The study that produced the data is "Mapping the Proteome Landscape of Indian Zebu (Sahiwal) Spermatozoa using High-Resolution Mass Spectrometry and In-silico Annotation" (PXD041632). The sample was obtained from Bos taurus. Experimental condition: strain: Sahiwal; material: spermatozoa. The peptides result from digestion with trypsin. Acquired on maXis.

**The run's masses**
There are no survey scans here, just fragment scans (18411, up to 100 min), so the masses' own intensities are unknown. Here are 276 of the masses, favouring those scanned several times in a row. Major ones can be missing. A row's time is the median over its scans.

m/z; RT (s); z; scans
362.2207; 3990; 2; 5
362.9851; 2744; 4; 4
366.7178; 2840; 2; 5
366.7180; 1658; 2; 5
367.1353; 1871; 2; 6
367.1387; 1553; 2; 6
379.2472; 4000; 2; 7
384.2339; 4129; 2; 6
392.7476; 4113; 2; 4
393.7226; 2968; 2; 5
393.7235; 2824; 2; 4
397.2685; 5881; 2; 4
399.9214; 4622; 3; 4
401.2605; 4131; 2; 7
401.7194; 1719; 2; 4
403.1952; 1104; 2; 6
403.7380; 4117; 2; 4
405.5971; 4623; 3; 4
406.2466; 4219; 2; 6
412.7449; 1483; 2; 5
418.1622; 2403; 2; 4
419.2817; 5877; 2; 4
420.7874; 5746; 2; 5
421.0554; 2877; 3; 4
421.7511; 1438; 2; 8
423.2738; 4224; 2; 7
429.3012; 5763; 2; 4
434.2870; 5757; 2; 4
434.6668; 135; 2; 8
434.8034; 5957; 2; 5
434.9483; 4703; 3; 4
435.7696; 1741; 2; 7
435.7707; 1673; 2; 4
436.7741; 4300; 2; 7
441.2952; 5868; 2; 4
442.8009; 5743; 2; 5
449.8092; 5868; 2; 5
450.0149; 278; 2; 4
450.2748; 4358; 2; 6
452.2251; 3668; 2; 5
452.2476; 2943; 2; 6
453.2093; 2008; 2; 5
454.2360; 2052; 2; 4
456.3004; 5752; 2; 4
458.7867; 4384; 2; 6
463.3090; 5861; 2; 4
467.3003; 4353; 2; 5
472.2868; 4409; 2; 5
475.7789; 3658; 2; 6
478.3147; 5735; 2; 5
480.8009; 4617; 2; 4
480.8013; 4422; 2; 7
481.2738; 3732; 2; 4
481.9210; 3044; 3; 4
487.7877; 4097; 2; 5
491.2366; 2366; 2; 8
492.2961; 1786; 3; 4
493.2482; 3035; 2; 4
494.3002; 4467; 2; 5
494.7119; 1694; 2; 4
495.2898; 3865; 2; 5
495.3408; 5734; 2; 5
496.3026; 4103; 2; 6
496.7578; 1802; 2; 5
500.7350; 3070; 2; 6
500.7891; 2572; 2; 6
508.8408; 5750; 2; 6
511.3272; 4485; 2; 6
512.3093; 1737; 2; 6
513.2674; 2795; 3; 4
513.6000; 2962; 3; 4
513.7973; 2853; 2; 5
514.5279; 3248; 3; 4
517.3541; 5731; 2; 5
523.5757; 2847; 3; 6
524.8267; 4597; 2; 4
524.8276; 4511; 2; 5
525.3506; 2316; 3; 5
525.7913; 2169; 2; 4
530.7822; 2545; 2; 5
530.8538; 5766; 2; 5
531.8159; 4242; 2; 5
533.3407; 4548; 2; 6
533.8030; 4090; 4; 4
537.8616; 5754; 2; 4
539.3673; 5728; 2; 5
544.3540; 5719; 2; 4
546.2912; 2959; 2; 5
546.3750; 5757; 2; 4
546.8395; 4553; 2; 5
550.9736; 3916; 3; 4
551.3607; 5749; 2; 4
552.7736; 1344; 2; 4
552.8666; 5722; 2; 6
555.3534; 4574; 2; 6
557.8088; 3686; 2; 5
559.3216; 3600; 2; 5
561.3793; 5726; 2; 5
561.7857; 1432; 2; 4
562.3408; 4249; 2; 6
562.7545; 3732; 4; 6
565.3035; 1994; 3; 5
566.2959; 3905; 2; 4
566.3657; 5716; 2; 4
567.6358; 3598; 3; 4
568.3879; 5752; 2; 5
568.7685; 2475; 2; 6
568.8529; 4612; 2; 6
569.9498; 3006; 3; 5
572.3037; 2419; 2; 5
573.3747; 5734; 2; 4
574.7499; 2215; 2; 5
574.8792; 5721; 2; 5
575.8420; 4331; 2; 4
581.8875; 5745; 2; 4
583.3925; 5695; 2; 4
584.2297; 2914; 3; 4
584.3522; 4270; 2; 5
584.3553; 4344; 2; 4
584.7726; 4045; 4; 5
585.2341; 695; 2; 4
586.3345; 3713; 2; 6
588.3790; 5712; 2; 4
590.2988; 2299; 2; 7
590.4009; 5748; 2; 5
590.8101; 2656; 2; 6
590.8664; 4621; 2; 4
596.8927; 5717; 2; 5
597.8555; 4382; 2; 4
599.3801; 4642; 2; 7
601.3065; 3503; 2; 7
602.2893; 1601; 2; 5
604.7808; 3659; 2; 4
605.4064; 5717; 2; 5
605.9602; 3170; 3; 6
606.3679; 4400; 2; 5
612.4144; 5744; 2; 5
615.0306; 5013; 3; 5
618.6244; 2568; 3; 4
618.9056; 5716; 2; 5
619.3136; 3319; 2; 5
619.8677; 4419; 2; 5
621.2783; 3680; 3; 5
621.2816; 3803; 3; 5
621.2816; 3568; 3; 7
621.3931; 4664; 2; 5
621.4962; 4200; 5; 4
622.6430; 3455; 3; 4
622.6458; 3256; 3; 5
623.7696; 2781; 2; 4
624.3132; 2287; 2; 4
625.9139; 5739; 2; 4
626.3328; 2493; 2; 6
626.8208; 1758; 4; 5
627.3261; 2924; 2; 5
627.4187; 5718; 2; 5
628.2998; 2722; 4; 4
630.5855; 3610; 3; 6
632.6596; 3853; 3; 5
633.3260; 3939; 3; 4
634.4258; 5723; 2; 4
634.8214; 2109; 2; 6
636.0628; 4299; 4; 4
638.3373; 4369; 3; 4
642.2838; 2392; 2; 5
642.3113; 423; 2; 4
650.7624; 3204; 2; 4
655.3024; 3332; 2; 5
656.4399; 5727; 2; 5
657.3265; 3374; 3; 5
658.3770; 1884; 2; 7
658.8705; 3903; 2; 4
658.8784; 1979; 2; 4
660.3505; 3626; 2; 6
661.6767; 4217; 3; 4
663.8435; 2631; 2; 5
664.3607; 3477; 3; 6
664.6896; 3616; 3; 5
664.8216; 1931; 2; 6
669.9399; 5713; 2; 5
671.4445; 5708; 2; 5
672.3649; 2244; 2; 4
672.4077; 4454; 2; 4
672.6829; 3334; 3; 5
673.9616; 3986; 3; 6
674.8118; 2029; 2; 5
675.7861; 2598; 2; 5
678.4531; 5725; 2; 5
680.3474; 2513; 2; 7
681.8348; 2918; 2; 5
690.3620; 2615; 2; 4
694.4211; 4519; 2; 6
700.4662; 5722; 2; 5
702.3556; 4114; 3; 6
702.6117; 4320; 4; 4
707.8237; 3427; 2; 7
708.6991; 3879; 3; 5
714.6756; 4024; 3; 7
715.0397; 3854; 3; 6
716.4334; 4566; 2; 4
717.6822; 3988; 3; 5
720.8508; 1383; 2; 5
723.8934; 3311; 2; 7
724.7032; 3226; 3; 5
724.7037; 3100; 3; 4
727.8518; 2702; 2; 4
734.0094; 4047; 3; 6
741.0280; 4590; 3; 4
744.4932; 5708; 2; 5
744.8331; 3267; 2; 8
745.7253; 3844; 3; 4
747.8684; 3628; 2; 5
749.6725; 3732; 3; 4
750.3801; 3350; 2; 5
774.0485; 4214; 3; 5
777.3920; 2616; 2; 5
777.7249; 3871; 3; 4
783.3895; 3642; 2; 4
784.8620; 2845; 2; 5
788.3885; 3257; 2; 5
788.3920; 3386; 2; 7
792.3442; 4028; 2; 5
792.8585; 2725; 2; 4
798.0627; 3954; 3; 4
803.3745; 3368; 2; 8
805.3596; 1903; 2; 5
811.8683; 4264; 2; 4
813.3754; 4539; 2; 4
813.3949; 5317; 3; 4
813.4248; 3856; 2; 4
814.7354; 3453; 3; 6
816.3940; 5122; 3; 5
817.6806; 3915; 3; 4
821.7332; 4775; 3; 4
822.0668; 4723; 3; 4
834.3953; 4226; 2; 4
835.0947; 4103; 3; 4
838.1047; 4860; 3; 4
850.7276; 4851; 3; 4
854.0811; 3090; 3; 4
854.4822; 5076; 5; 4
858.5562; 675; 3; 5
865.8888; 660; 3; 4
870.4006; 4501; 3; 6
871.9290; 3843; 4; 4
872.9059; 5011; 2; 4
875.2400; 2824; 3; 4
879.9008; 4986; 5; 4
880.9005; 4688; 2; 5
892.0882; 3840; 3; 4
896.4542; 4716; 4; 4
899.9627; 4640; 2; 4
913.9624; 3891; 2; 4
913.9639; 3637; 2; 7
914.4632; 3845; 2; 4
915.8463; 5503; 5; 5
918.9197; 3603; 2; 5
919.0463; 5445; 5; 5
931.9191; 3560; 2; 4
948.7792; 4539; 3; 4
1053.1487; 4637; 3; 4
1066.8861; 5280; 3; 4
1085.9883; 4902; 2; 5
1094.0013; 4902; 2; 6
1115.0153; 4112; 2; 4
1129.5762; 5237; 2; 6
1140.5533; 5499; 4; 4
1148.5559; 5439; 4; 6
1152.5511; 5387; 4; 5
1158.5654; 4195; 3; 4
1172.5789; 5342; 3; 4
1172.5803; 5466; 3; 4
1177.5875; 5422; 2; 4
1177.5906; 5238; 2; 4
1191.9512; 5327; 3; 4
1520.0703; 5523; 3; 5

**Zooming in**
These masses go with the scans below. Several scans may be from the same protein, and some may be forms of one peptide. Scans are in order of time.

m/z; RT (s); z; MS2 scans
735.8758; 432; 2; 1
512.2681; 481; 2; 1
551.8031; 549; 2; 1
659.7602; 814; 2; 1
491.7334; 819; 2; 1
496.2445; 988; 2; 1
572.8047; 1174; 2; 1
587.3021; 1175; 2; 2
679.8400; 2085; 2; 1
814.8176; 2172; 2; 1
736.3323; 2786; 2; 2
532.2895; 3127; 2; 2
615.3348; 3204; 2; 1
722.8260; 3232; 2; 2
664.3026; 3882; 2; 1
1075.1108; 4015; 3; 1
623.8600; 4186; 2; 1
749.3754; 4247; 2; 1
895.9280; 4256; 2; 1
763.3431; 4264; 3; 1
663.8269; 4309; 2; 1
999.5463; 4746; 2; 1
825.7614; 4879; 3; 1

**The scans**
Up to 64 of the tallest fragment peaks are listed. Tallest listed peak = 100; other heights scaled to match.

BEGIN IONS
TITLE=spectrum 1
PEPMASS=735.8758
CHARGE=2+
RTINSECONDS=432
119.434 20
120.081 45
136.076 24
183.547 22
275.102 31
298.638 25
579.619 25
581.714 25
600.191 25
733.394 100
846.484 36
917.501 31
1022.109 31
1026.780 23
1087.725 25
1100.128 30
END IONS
Best match: HNSERLRVDTSR at M+1
Posterior probability: 0.40
Assigned peaks: 733.394 (y6) | 846.484 (y7)

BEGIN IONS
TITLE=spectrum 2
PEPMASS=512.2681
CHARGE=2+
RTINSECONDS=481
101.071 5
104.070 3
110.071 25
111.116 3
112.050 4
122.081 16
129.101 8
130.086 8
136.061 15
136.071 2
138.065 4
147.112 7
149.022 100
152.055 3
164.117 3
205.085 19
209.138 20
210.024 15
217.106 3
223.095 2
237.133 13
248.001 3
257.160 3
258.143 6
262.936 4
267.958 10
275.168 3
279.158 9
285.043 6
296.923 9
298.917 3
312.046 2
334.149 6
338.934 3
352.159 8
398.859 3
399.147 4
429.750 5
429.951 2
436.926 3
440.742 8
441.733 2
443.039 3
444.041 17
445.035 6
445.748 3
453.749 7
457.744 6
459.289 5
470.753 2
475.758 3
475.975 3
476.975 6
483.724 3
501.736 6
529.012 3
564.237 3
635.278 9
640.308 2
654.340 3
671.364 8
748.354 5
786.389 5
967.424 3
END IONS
Best match: HVDPDALQK at M+1
Posterior probability: 0.99
Assigned peaks: 147.112 (y1) | 275.168 (y2) | 459.289 (y4) | 671.364 (y6) | 786.389 (y7) | 237.133 (b2) | 352.159 (b3) | 564.237 (b5) | 635.278 (b6) | 748.354 (b7) | 129.101 (y1-18) | 130.086 (y1-17) | 257.160 (y2-18) | 258.143 (y2-17) | 654.340 (y6-17) | 334.149 (b3-18) | 209.138 (a2) | 399.147 (internal-DPDA) | 101.071 (immonium Q) | 110.071 (immonium H)

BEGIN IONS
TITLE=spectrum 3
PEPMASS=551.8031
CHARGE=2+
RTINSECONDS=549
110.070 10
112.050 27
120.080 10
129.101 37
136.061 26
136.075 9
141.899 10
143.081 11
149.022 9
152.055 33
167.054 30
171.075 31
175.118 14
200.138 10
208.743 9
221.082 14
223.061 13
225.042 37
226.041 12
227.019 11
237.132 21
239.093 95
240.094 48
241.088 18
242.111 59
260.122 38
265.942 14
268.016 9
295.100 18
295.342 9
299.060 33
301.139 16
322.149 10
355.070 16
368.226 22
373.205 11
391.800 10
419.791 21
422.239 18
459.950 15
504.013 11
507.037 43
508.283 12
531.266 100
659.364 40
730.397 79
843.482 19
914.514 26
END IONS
Best match: STALAKPQMR
Posterior probability: 0.99
Assigned peaks: 175.118 (y1) | 531.266 (y4) | 659.364 (y5) | 730.397 (y6) | 843.482 (y7) | 422.239 (y7^2+) | 914.514 (y8) | 508.283 (y9^2+) | 260.122 (b3) | 373.205 (b4) | 171.075 (b2-18) | 242.111 (b3-18)

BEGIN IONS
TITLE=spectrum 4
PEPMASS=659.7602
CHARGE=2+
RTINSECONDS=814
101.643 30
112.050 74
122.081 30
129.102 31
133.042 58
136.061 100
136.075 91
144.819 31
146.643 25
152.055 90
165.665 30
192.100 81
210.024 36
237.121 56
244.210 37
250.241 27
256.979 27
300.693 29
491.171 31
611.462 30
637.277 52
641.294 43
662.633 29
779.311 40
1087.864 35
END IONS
Best match: YTC(+57.02)GEAPDYDK
Posterior probability: 0.50
Assigned peaks: 637.277 (y5) | 779.311 (b7) | 129.102 (y1-18) | 237.121 (a2) | 133.042 (immonium C(cam)) | 136.075 (immonium Y)

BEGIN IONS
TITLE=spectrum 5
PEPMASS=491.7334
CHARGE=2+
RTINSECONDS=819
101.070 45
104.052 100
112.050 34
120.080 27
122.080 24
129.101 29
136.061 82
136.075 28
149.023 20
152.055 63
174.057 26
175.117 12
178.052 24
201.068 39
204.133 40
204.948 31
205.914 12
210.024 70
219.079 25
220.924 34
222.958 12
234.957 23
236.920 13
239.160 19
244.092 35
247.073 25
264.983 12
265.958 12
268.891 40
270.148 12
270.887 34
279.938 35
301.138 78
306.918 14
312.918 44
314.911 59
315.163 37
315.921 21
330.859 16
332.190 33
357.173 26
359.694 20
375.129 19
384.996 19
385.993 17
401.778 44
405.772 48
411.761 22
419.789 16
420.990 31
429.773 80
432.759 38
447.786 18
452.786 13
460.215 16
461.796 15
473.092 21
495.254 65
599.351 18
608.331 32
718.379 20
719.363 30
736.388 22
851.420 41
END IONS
Best match: MDQLYQGK
Posterior probability: 0.99
Assigned peaks: 204.133 (y2) | 332.190 (y3) | 495.254 (y4) | 608.331 (y5) | 736.388 (y6) | 851.420 (y7) | 247.073 (b2) | 375.129 (b3) | 129.101 (y1-18) | 315.163 (y3-17) | 719.363 (y6-17) | 219.079 (a2) | 357.173 (internal-DQL) | 101.070 (immonium Q) | 104.052 (immonium M) | 136.075 (immonium Y)

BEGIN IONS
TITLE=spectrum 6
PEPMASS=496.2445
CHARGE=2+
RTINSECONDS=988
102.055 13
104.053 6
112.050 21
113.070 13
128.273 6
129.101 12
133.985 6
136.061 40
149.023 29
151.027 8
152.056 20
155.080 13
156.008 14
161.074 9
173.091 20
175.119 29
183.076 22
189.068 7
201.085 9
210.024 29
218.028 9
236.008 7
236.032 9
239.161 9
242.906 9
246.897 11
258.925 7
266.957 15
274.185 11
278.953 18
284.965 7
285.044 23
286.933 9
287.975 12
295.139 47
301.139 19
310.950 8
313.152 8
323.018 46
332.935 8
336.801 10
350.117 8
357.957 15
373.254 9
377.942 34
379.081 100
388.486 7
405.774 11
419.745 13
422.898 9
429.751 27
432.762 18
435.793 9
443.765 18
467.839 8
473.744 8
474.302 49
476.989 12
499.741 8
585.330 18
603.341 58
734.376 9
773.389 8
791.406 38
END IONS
Best match: EAGMETVVR
Posterior probability: 0.99
Assigned peaks: 175.119 (y1) | 274.185 (y2) | 373.254 (y3) | 474.302 (y4) | 603.341 (y5) | 734.376 (y6) | 791.406 (y7) | 201.085 (b2) | 585.330 (y5-18) | 773.389 (y7-18) | 183.076 (b2-18) | 102.055 (a1) | 173.091 (a2) | 104.053 (immonium M)

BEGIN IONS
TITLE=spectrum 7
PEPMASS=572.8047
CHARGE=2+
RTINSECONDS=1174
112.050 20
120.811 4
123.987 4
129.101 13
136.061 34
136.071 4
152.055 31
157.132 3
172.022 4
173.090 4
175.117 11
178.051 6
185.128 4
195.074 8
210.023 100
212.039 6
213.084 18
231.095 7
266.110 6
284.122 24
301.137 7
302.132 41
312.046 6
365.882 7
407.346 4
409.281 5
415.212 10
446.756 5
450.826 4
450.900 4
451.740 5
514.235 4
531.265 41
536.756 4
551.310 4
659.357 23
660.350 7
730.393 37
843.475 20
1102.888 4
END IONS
Relative to scan 3, the neutral mass is about 42.00 Da heavier. The peaks in common include that scan's y1, y4, y5, y6 and y7. Shifted by that mass: that scan's b3 to 302.132, b4 to 415.212.
Best match: (+42.01)-STALAKPQMR
Posterior probability: 0.99
Assigned peaks: 175.117 (y1) | 531.265 (y4) | 659.357 (y5) | 730.393 (y6) | 843.475 (y7) | 231.095 (b2) | 302.132 (b3) | 415.212 (b4) | 514.235 (y4-17) | 213.084 (b2-18) | 284.122 (b3-18) | 173.090 (internal-TA)

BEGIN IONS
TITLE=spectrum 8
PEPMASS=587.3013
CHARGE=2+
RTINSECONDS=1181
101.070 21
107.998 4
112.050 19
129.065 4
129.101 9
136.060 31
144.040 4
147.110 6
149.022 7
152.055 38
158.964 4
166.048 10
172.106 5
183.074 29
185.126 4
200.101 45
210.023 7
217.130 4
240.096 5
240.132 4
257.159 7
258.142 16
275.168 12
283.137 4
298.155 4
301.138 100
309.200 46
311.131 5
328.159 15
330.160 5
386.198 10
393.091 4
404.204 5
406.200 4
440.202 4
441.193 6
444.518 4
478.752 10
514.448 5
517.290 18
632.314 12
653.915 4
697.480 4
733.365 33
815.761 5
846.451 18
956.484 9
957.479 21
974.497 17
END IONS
Best match: AQQLTDLEQK
Posterior probability: 0.99
Assigned peaks: 147.110 (y1) | 275.168 (y2) | 404.204 (y3) | 517.290 (y4) | 632.314 (y5) | 733.365 (y6) | 846.451 (y7) | 974.497 (y8) | 200.101 (b2) | 328.159 (b3) | 129.101 (y1-18) | 257.159 (y2-18) | 258.142 (y2-17) | 386.198 (y3-18) | 956.484 (y8-18) | 957.479 (y8-17) | 478.752 (y8-18^2+) | 183.074 (b2-17) | 311.131 (b3-17) | 172.106 (a2) | 330.160 (internal-LTD) | 101.070 (immonium Q)

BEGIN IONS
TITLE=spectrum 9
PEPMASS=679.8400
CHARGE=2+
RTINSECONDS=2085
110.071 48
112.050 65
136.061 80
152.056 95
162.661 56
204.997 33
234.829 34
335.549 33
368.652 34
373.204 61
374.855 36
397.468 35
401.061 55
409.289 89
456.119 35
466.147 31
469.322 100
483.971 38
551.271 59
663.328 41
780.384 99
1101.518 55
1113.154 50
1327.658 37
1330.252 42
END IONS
Best match: GSIPSHPYFPEK
Posterior probability: 0.90
Assigned peaks: 373.204 (y3) | 780.384 (y6) | 1101.518 (y9) | 551.271 (y9^2+) | 110.071 (immonium H)

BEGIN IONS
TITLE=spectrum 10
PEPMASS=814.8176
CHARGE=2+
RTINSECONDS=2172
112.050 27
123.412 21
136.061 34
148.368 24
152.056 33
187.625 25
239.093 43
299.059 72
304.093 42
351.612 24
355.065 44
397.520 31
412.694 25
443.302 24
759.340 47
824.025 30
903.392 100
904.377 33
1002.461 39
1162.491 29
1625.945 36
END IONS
Best match: GMDYC(+57.02)VSGPPC(+57.02)TER
Posterior probability: 0.90
Assigned peaks: 759.340 (y6) | 903.392 (y8) | 1002.461 (y9) | 1162.491 (y10) | 304.093 (b3)

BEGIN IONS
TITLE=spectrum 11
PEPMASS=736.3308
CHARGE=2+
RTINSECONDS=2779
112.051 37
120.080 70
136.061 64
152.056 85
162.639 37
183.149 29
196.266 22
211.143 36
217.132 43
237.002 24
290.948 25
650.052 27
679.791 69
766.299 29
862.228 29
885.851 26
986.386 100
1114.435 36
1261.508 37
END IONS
Best match: LPFQGYESAC(+57.02)SGR
Posterior probability: 0.90
Assigned peaks: 986.386 (y9) | 1261.508 (y11) | 679.791 (y12^2+) | 211.143 (b2) | 183.149 (a2) | 120.080 (immonium F)

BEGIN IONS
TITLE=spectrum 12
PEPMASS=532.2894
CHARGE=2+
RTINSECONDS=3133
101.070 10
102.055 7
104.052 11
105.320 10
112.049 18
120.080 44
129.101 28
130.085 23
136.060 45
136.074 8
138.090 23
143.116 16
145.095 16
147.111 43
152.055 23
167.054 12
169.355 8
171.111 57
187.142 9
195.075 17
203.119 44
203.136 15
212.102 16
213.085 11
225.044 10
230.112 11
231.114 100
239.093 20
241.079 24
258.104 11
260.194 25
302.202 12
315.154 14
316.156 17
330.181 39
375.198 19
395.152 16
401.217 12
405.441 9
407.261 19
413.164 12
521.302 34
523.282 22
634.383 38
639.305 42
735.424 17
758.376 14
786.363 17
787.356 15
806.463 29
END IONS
Best match: QEATINFLK
Posterior probability: 0.99
Assigned peaks: 147.111 (y1) | 260.194 (y2) | 407.261 (y3) | 521.302 (y4) | 634.383 (y5) | 735.424 (y6) | 806.463 (y7) | 258.104 (b2) | 129.101 (y1-18) | 130.085 (y1-17) | 241.079 (b2-17) | 413.164 (b4-17) | 639.305 (b6-18) | 786.363 (b7-18) | 787.356 (b7-17) | 101.070 (a1) | 230.112 (a2) | 523.282 (precursor-18^2+) | 375.198 (internal-INF) | 102.055 (immonium E) | 120.080 (immonium F)

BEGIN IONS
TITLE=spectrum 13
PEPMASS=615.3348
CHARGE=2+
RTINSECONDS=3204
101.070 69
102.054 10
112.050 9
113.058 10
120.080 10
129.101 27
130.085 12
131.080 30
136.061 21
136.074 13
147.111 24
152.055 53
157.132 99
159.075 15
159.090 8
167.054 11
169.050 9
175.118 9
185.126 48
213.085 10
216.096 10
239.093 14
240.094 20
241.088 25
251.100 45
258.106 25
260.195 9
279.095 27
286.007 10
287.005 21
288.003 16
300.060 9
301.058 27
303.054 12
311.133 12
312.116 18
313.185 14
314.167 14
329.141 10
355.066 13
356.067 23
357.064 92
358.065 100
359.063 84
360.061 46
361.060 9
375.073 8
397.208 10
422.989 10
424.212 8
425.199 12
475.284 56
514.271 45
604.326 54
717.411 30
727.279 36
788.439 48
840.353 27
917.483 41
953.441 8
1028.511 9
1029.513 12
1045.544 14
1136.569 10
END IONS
Best match: ALQEALESQLK
Posterior probability: 0.99
Assigned peaks: 147.111 (y1) | 260.195 (y2) | 475.284 (y4) | 604.326 (y5) | 717.411 (y6) | 788.439 (y7) | 917.483 (y8) | 1045.544 (y9) | 185.126 (b2) | 313.185 (b3) | 129.101 (y1-18) | 130.085 (y1-17) | 1028.511 (y9-17) | 514.271 (y9-18^2+) | 424.212 (b4-18) | 425.199 (b4-17) | 953.441 (b9-17) | 157.132 (a2) | 311.133 (internal-QEA-18) | 314.167 (internal-EAL) | 329.141 (internal-QEA) | 101.070 (immonium Q) | 102.054 (immonium E)

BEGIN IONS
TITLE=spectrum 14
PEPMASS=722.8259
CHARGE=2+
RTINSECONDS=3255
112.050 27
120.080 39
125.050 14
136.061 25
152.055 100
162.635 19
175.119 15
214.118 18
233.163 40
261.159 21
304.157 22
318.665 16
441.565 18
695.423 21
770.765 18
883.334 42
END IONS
Best match: IFTSIGEDYDER
Posterior probability: 0.75
Assigned peaks: 175.119 (y1) | 304.157 (y2) | 883.334 (y7) | 261.159 (b2) | 233.163 (a2) | 120.080 (immonium F)

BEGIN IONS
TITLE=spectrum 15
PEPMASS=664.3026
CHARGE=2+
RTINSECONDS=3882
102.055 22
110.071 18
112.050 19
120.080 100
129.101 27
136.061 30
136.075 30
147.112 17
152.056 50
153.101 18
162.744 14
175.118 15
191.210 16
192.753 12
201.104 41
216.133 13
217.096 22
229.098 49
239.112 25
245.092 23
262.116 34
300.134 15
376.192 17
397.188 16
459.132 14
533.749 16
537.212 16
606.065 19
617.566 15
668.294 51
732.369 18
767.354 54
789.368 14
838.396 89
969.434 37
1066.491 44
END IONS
Best match: FNPMAVYENSR
Posterior probability: 0.99
Assigned peaks: 175.118 (y1) | 376.192 (y3) | 668.294 (y5) | 767.354 (y6) | 838.396 (y7) | 969.434 (y8) | 1066.491 (y9) | 533.749 (y9^2+) | 262.116 (b2) | 245.092 (b2-17) | 201.104 (internal-PM-28) | 229.098 (internal-PM) | 300.134 (internal-PMA) | 102.055 (immonium E) | 120.080 (immonium F) | 136.075 (immonium Y)

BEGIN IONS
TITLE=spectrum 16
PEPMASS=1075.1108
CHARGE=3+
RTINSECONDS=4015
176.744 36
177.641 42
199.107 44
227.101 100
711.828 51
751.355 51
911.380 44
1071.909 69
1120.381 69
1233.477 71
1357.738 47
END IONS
Best match: SC(+57.02)RPASGEC(+57.02)DLPEFC(+57.02)LGTSGEC(+57.02)PQDTYK at M+2
Posterior probability: 0.60
Assigned peaks: 751.355 (y6) | 911.380 (y7) | 1233.477 (b11)

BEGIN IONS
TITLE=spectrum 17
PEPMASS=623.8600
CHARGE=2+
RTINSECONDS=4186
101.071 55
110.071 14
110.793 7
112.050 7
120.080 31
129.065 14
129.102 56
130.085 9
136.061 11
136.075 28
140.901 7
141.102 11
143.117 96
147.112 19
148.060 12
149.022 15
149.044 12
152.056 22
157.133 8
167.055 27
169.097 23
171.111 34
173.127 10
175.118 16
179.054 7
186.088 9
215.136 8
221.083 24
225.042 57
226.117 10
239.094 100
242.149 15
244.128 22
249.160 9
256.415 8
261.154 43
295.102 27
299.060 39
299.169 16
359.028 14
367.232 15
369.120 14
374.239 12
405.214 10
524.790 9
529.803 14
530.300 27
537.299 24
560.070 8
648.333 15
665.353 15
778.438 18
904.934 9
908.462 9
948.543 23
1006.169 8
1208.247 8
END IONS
Best match: AVQGLLQYINK
Posterior probability: 0.99
Assigned peaks: 147.112 (y1) | 261.154 (y2) | 374.239 (y3) | 537.299 (y4) | 665.353 (y5) | 778.438 (y6) | 948.543 (y8) | 171.111 (b2) | 299.169 (b3) | 129.102 (y1-18) | 130.085 (y1-17) | 244.128 (y2-17) | 648.333 (y5-17) | 143.117 (a2) | 405.214 (internal-LQY) | 101.071 (immonium Q) | 136.075 (immonium Y)

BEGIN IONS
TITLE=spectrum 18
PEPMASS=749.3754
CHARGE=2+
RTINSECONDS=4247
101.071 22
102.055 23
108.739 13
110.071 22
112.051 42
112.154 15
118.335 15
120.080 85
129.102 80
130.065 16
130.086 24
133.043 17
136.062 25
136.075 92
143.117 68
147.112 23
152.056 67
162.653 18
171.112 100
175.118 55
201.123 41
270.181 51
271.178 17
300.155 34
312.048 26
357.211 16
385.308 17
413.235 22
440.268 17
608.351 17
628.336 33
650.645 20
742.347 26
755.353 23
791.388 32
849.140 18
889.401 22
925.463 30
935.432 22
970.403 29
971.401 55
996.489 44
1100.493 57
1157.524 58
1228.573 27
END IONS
Best match: GLVAGPNFEYFQR
Posterior probability: 0.90
Assigned peaks: 175.118 (y1) | 742.347 (y5) | 1157.524 (y9) | 1228.573 (y10) | 171.112 (b2) | 270.181 (b3) | 143.117 (a2) | 101.071 (immonium Q) | 102.055 (immonium E) | 120.080 (immonium F) | 136.075 (immonium Y)

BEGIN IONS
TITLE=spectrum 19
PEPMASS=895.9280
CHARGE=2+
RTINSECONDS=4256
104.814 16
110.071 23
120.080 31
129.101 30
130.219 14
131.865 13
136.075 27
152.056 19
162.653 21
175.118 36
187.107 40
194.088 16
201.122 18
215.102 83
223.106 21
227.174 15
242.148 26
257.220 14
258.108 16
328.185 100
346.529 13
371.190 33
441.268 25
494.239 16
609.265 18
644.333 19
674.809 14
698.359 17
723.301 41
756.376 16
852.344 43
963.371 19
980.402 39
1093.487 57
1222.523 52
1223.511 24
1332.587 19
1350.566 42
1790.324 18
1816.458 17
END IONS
Best match: DVILQELQENDTSMR
Posterior probability: 0.99
Assigned peaks: 175.118 (y1) | 494.239 (y4) | 609.265 (y5) | 723.301 (y6) | 852.344 (y7) | 980.402 (y8) | 1093.487 (y9) | 1222.523 (y10) | 1350.566 (y11) | 215.102 (b2) | 328.185 (b3) | 441.268 (b4) | 698.359 (b6) | 963.371 (y8-17) | 1332.587 (y11-18) | 187.107 (a2) | 227.174 (internal-IL) | 242.148 (internal-LQ) | 258.108 (internal-QE) | 371.190 (internal-LQE)

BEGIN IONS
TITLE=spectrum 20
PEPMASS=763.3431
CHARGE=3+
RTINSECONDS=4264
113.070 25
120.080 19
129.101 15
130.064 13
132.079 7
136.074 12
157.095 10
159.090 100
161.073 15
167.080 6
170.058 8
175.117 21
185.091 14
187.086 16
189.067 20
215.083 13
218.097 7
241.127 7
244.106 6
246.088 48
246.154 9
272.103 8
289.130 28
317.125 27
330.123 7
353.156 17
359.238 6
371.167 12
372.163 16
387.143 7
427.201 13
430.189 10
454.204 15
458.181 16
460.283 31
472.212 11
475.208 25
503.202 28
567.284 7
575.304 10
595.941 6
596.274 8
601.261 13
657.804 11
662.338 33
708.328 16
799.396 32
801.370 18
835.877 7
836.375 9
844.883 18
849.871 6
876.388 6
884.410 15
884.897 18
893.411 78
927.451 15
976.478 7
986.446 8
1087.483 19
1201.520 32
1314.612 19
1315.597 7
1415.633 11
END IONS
Best match: GMGAWPSWTLNC(+57.02)QHSDTLAR
Posterior probability: 0.99
Assigned peaks: 175.117 (y1) | 246.154 (y2) | 359.238 (y3) | 460.283 (y4) | 575.304 (y5) | 662.338 (y6) | 799.396 (y7) | 927.451 (y8) | 1201.520 (y10) | 601.261 (y10^2+) | 1314.612 (y11) | 657.804 (y11^2+) | 1415.633 (y12) | 708.328 (y12^2+) | 801.370 (y13^2+) | 844.883 (y14^2+) | 893.411 (y15^2+) | 986.446 (y16^2+) | 189.067 (b2) | 246.088 (b3) | 317.125 (b4) | 503.202 (b5) | 1087.483 (b10) | 835.877 (y14-18^2+) | 836.375 (y14-17^2+) | 884.410 (y15-18^2+) | 884.897 (y15-17^2+) | 161.073 (a2) | 218.097 (a3) | 289.130 (a4) | 475.208 (a5) | 157.095 (internal-PS-28) | 167.080 (internal-PS-18) | 185.091 (internal-PS) | 353.156 (internal-WPS-18) | 371.167 (internal-WPS) | 472.212 (internal-PSWT) | 159.090 (immonium W)

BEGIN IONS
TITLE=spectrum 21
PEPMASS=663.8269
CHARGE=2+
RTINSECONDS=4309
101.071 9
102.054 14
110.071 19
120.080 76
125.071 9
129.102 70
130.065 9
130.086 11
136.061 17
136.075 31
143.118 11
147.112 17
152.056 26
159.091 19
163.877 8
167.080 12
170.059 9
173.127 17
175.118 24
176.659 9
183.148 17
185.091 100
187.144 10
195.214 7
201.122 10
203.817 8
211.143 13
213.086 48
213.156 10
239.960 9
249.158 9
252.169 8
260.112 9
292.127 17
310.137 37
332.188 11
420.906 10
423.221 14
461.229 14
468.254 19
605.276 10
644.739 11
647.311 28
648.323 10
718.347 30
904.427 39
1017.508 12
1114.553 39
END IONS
Best match: DPPLWAWEANK
Posterior probability: 0.99
Assigned peaks: 147.112 (y1) | 332.188 (y3) | 461.229 (y4) | 647.311 (y5) | 718.347 (y6) | 904.427 (y7) | 1017.508 (y8) | 1114.553 (y9) | 213.086 (b2) | 310.137 (b3) | 423.221 (b4) | 129.102 (y1-18) | 130.086 (y1-17) | 292.127 (b3-18) | 185.091 (a2) | 183.148 (internal-PL-28) | 211.143 (internal-PL) | 468.254 (internal-PLWA) | 102.054 (immonium E) | 159.091 (immonium W)

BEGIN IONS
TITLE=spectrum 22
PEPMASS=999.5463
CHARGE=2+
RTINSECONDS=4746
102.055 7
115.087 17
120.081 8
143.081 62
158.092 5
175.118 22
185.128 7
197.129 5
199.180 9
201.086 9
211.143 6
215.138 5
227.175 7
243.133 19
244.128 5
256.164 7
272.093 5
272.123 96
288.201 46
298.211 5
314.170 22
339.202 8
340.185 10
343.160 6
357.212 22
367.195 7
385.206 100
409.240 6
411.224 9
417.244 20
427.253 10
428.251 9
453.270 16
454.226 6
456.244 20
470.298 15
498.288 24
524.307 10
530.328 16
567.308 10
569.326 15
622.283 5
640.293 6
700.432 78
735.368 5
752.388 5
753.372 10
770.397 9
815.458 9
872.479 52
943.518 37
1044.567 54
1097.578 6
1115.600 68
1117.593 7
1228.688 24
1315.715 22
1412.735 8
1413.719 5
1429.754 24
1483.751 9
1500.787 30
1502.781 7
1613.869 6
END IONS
Best match: AAELIANSLATAGDGLIELR
Posterior probability: 0.99
Assigned peaks: 175.118 (y1) | 288.201 (y2) | 417.244 (y3) | 530.328 (y4) | 700.432 (y6) | 815.458 (y7) | 872.479 (y8) | 943.518 (y9) | 1044.567 (y10) | 1115.600 (y11) | 1228.688 (y12) | 1315.715 (y13) | 1429.754 (y14) | 1500.787 (y15) | 1613.869 (y16) | 143.081 (b2) | 272.123 (b3) | 385.206 (b4) | 498.288 (b5) | 569.326 (b6) | 770.397 (b8) | 158.092 (y1-17) | 1412.735 (y14-17) | 367.195 (b4-18) | 752.388 (b8-18) | 753.372 (b8-17) | 115.087 (a2) | 244.128 (a3) | 357.212 (a4) | 470.298 (a5) | 185.128 (internal-IA) | 199.180 (internal-LI-28) | 201.086 (internal-AE) | 215.138 (internal-EL-28) | 227.175 (internal-LI) | 243.133 (internal-EL) | 298.211 (internal-LIA) | 314.170 (internal-AEL) | 343.160 (internal-GDGL) | 427.253 (internal-AELI) | 102.055 (immonium E)

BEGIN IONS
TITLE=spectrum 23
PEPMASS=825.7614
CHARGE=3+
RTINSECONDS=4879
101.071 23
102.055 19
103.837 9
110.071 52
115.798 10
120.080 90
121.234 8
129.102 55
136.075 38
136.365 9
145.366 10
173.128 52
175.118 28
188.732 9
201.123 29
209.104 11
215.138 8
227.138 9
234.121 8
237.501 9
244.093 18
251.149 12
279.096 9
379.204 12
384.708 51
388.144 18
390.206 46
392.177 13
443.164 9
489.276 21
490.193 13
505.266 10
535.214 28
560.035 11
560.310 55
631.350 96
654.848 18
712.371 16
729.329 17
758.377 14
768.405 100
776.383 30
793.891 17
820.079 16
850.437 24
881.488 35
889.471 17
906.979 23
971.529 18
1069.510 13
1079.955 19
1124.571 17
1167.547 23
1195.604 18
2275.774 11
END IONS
Best match: SGENFKLLYDLADQLHAAVGASR
Posterior probability: 0.99
Assigned peaks: 175.118 (y1) | 390.206 (y4) | 489.276 (y5) | 560.310 (y6) | 631.350 (y7) | 768.405 (y8) | 384.708 (y8^2+) | 881.488 (y9) | 1124.571 (y11) | 1195.604 (y12) | 654.848 (y13^2+) | 712.371 (y14^2+) | 793.891 (y15^2+) | 850.437 (y16^2+) | 906.979 (y17^2+) | 388.144 (b4) | 535.214 (b5) | 776.383 (b7) | 889.471 (b8) | 1167.547 (b10) | 758.377 (b7-18) | 820.079 (precursor-17^3+) | 209.104 (internal-HA) | 244.093 (internal-EN) | 251.149 (internal-LH) | 279.096 (internal-YD) | 379.204 (internal-QLH) | 392.177 (internal-LYD) | 101.071 (immonium Q) | 102.055 (immonium E) | 110.071 (immonium H) | 120.080 (immonium F) | 136.075 (immonium Y)

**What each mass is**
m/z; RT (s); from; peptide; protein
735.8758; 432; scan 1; HNSERLRVDTSR at M+1 (only a guess); TEKT3, if the peptide is right
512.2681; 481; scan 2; HVDPDALQK at M+1; SPMIP6
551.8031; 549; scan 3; STALAKPQMR; COX6C
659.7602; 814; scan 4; YTC(+57.02)GEAPDYDK (uncertain); GSTM3, if the peptide is right
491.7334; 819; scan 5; MDQLYQGK; IZUMO4
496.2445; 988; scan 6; EAGMETVVR; SPMIP6
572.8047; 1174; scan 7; (+42.01)-STALAKPQMR; COX6C
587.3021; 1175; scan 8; AQQLTDLEQK; LUZP2
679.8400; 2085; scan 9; GSIPSHPYFPEK; SPMIP6
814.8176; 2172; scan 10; GMDYC(+57.02)VSGPPC(+57.02)TER; SPMIP6
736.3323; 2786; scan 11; LPFQGYESAC(+57.02)SGR; SPMIP6
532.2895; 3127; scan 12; QEATINFLK; LUZP2
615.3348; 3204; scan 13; ALQEALESQLK; LUZP2
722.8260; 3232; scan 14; IFTSIGEDYDER (uncertain); PHB1, if the peptide is right
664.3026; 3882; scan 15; FNPMAVYENSR; LYZL4
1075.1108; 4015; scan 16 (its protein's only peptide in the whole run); SC(+57.02)RPASGEC(+57.02)DLPEFC(+57.02)LGTSGEC(+57.02)PQDTYK at M+2 (uncertain); ADAM 1, if the peptide is right (rests on one peptide)
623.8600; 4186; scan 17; AVQGLLQYINK; IZUMO4
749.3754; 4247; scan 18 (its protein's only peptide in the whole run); GLVAGPNFEYFQR; CYB5D1 (rests on one peptide)
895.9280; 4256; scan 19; DVILQELQENDTSMR; UQCRC1
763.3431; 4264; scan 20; GMGAWPSWTLNC(+57.02)QHSDTLAR; LYZL4
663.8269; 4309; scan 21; DPPLWAWEANK; SPMIP6
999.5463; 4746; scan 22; AAELIANSLATAGDGLIELR; PHB1
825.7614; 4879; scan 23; SGENFKLLYDLADQLHAAVGASR; ETFA

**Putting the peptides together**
- Scans 2, 6, 9, 10, 11 and 21: 6 peptides of Sperm microtubule inner protein 6 (SPMIP6, Q32KP0). These scans cover residues 31-41, 54-62, 75-86, 138-146, 197-209 and 215-228 of its 304 residues.
- Scans 5 and 17: 2 peptides of IZUMO family member 4 (IZUMO4, A0A3Q1MGI1). These scans cover residues 87-94 and 165-175 of its 213 residues.
- Scans 8, 12 and 13: 3 peptides of Leucine zipper protein 2 (LUZP2, A0AAA9SFB0). These scans cover residues 89-99, 108-116 and 175-184 of its 343 residues.
- Scans 15 and 20: 2 peptides of Lysozyme-like protein 4 (LYZL4, Q2T9N7). These scans cover residues 57-67 and 119-138 of its 145 residues.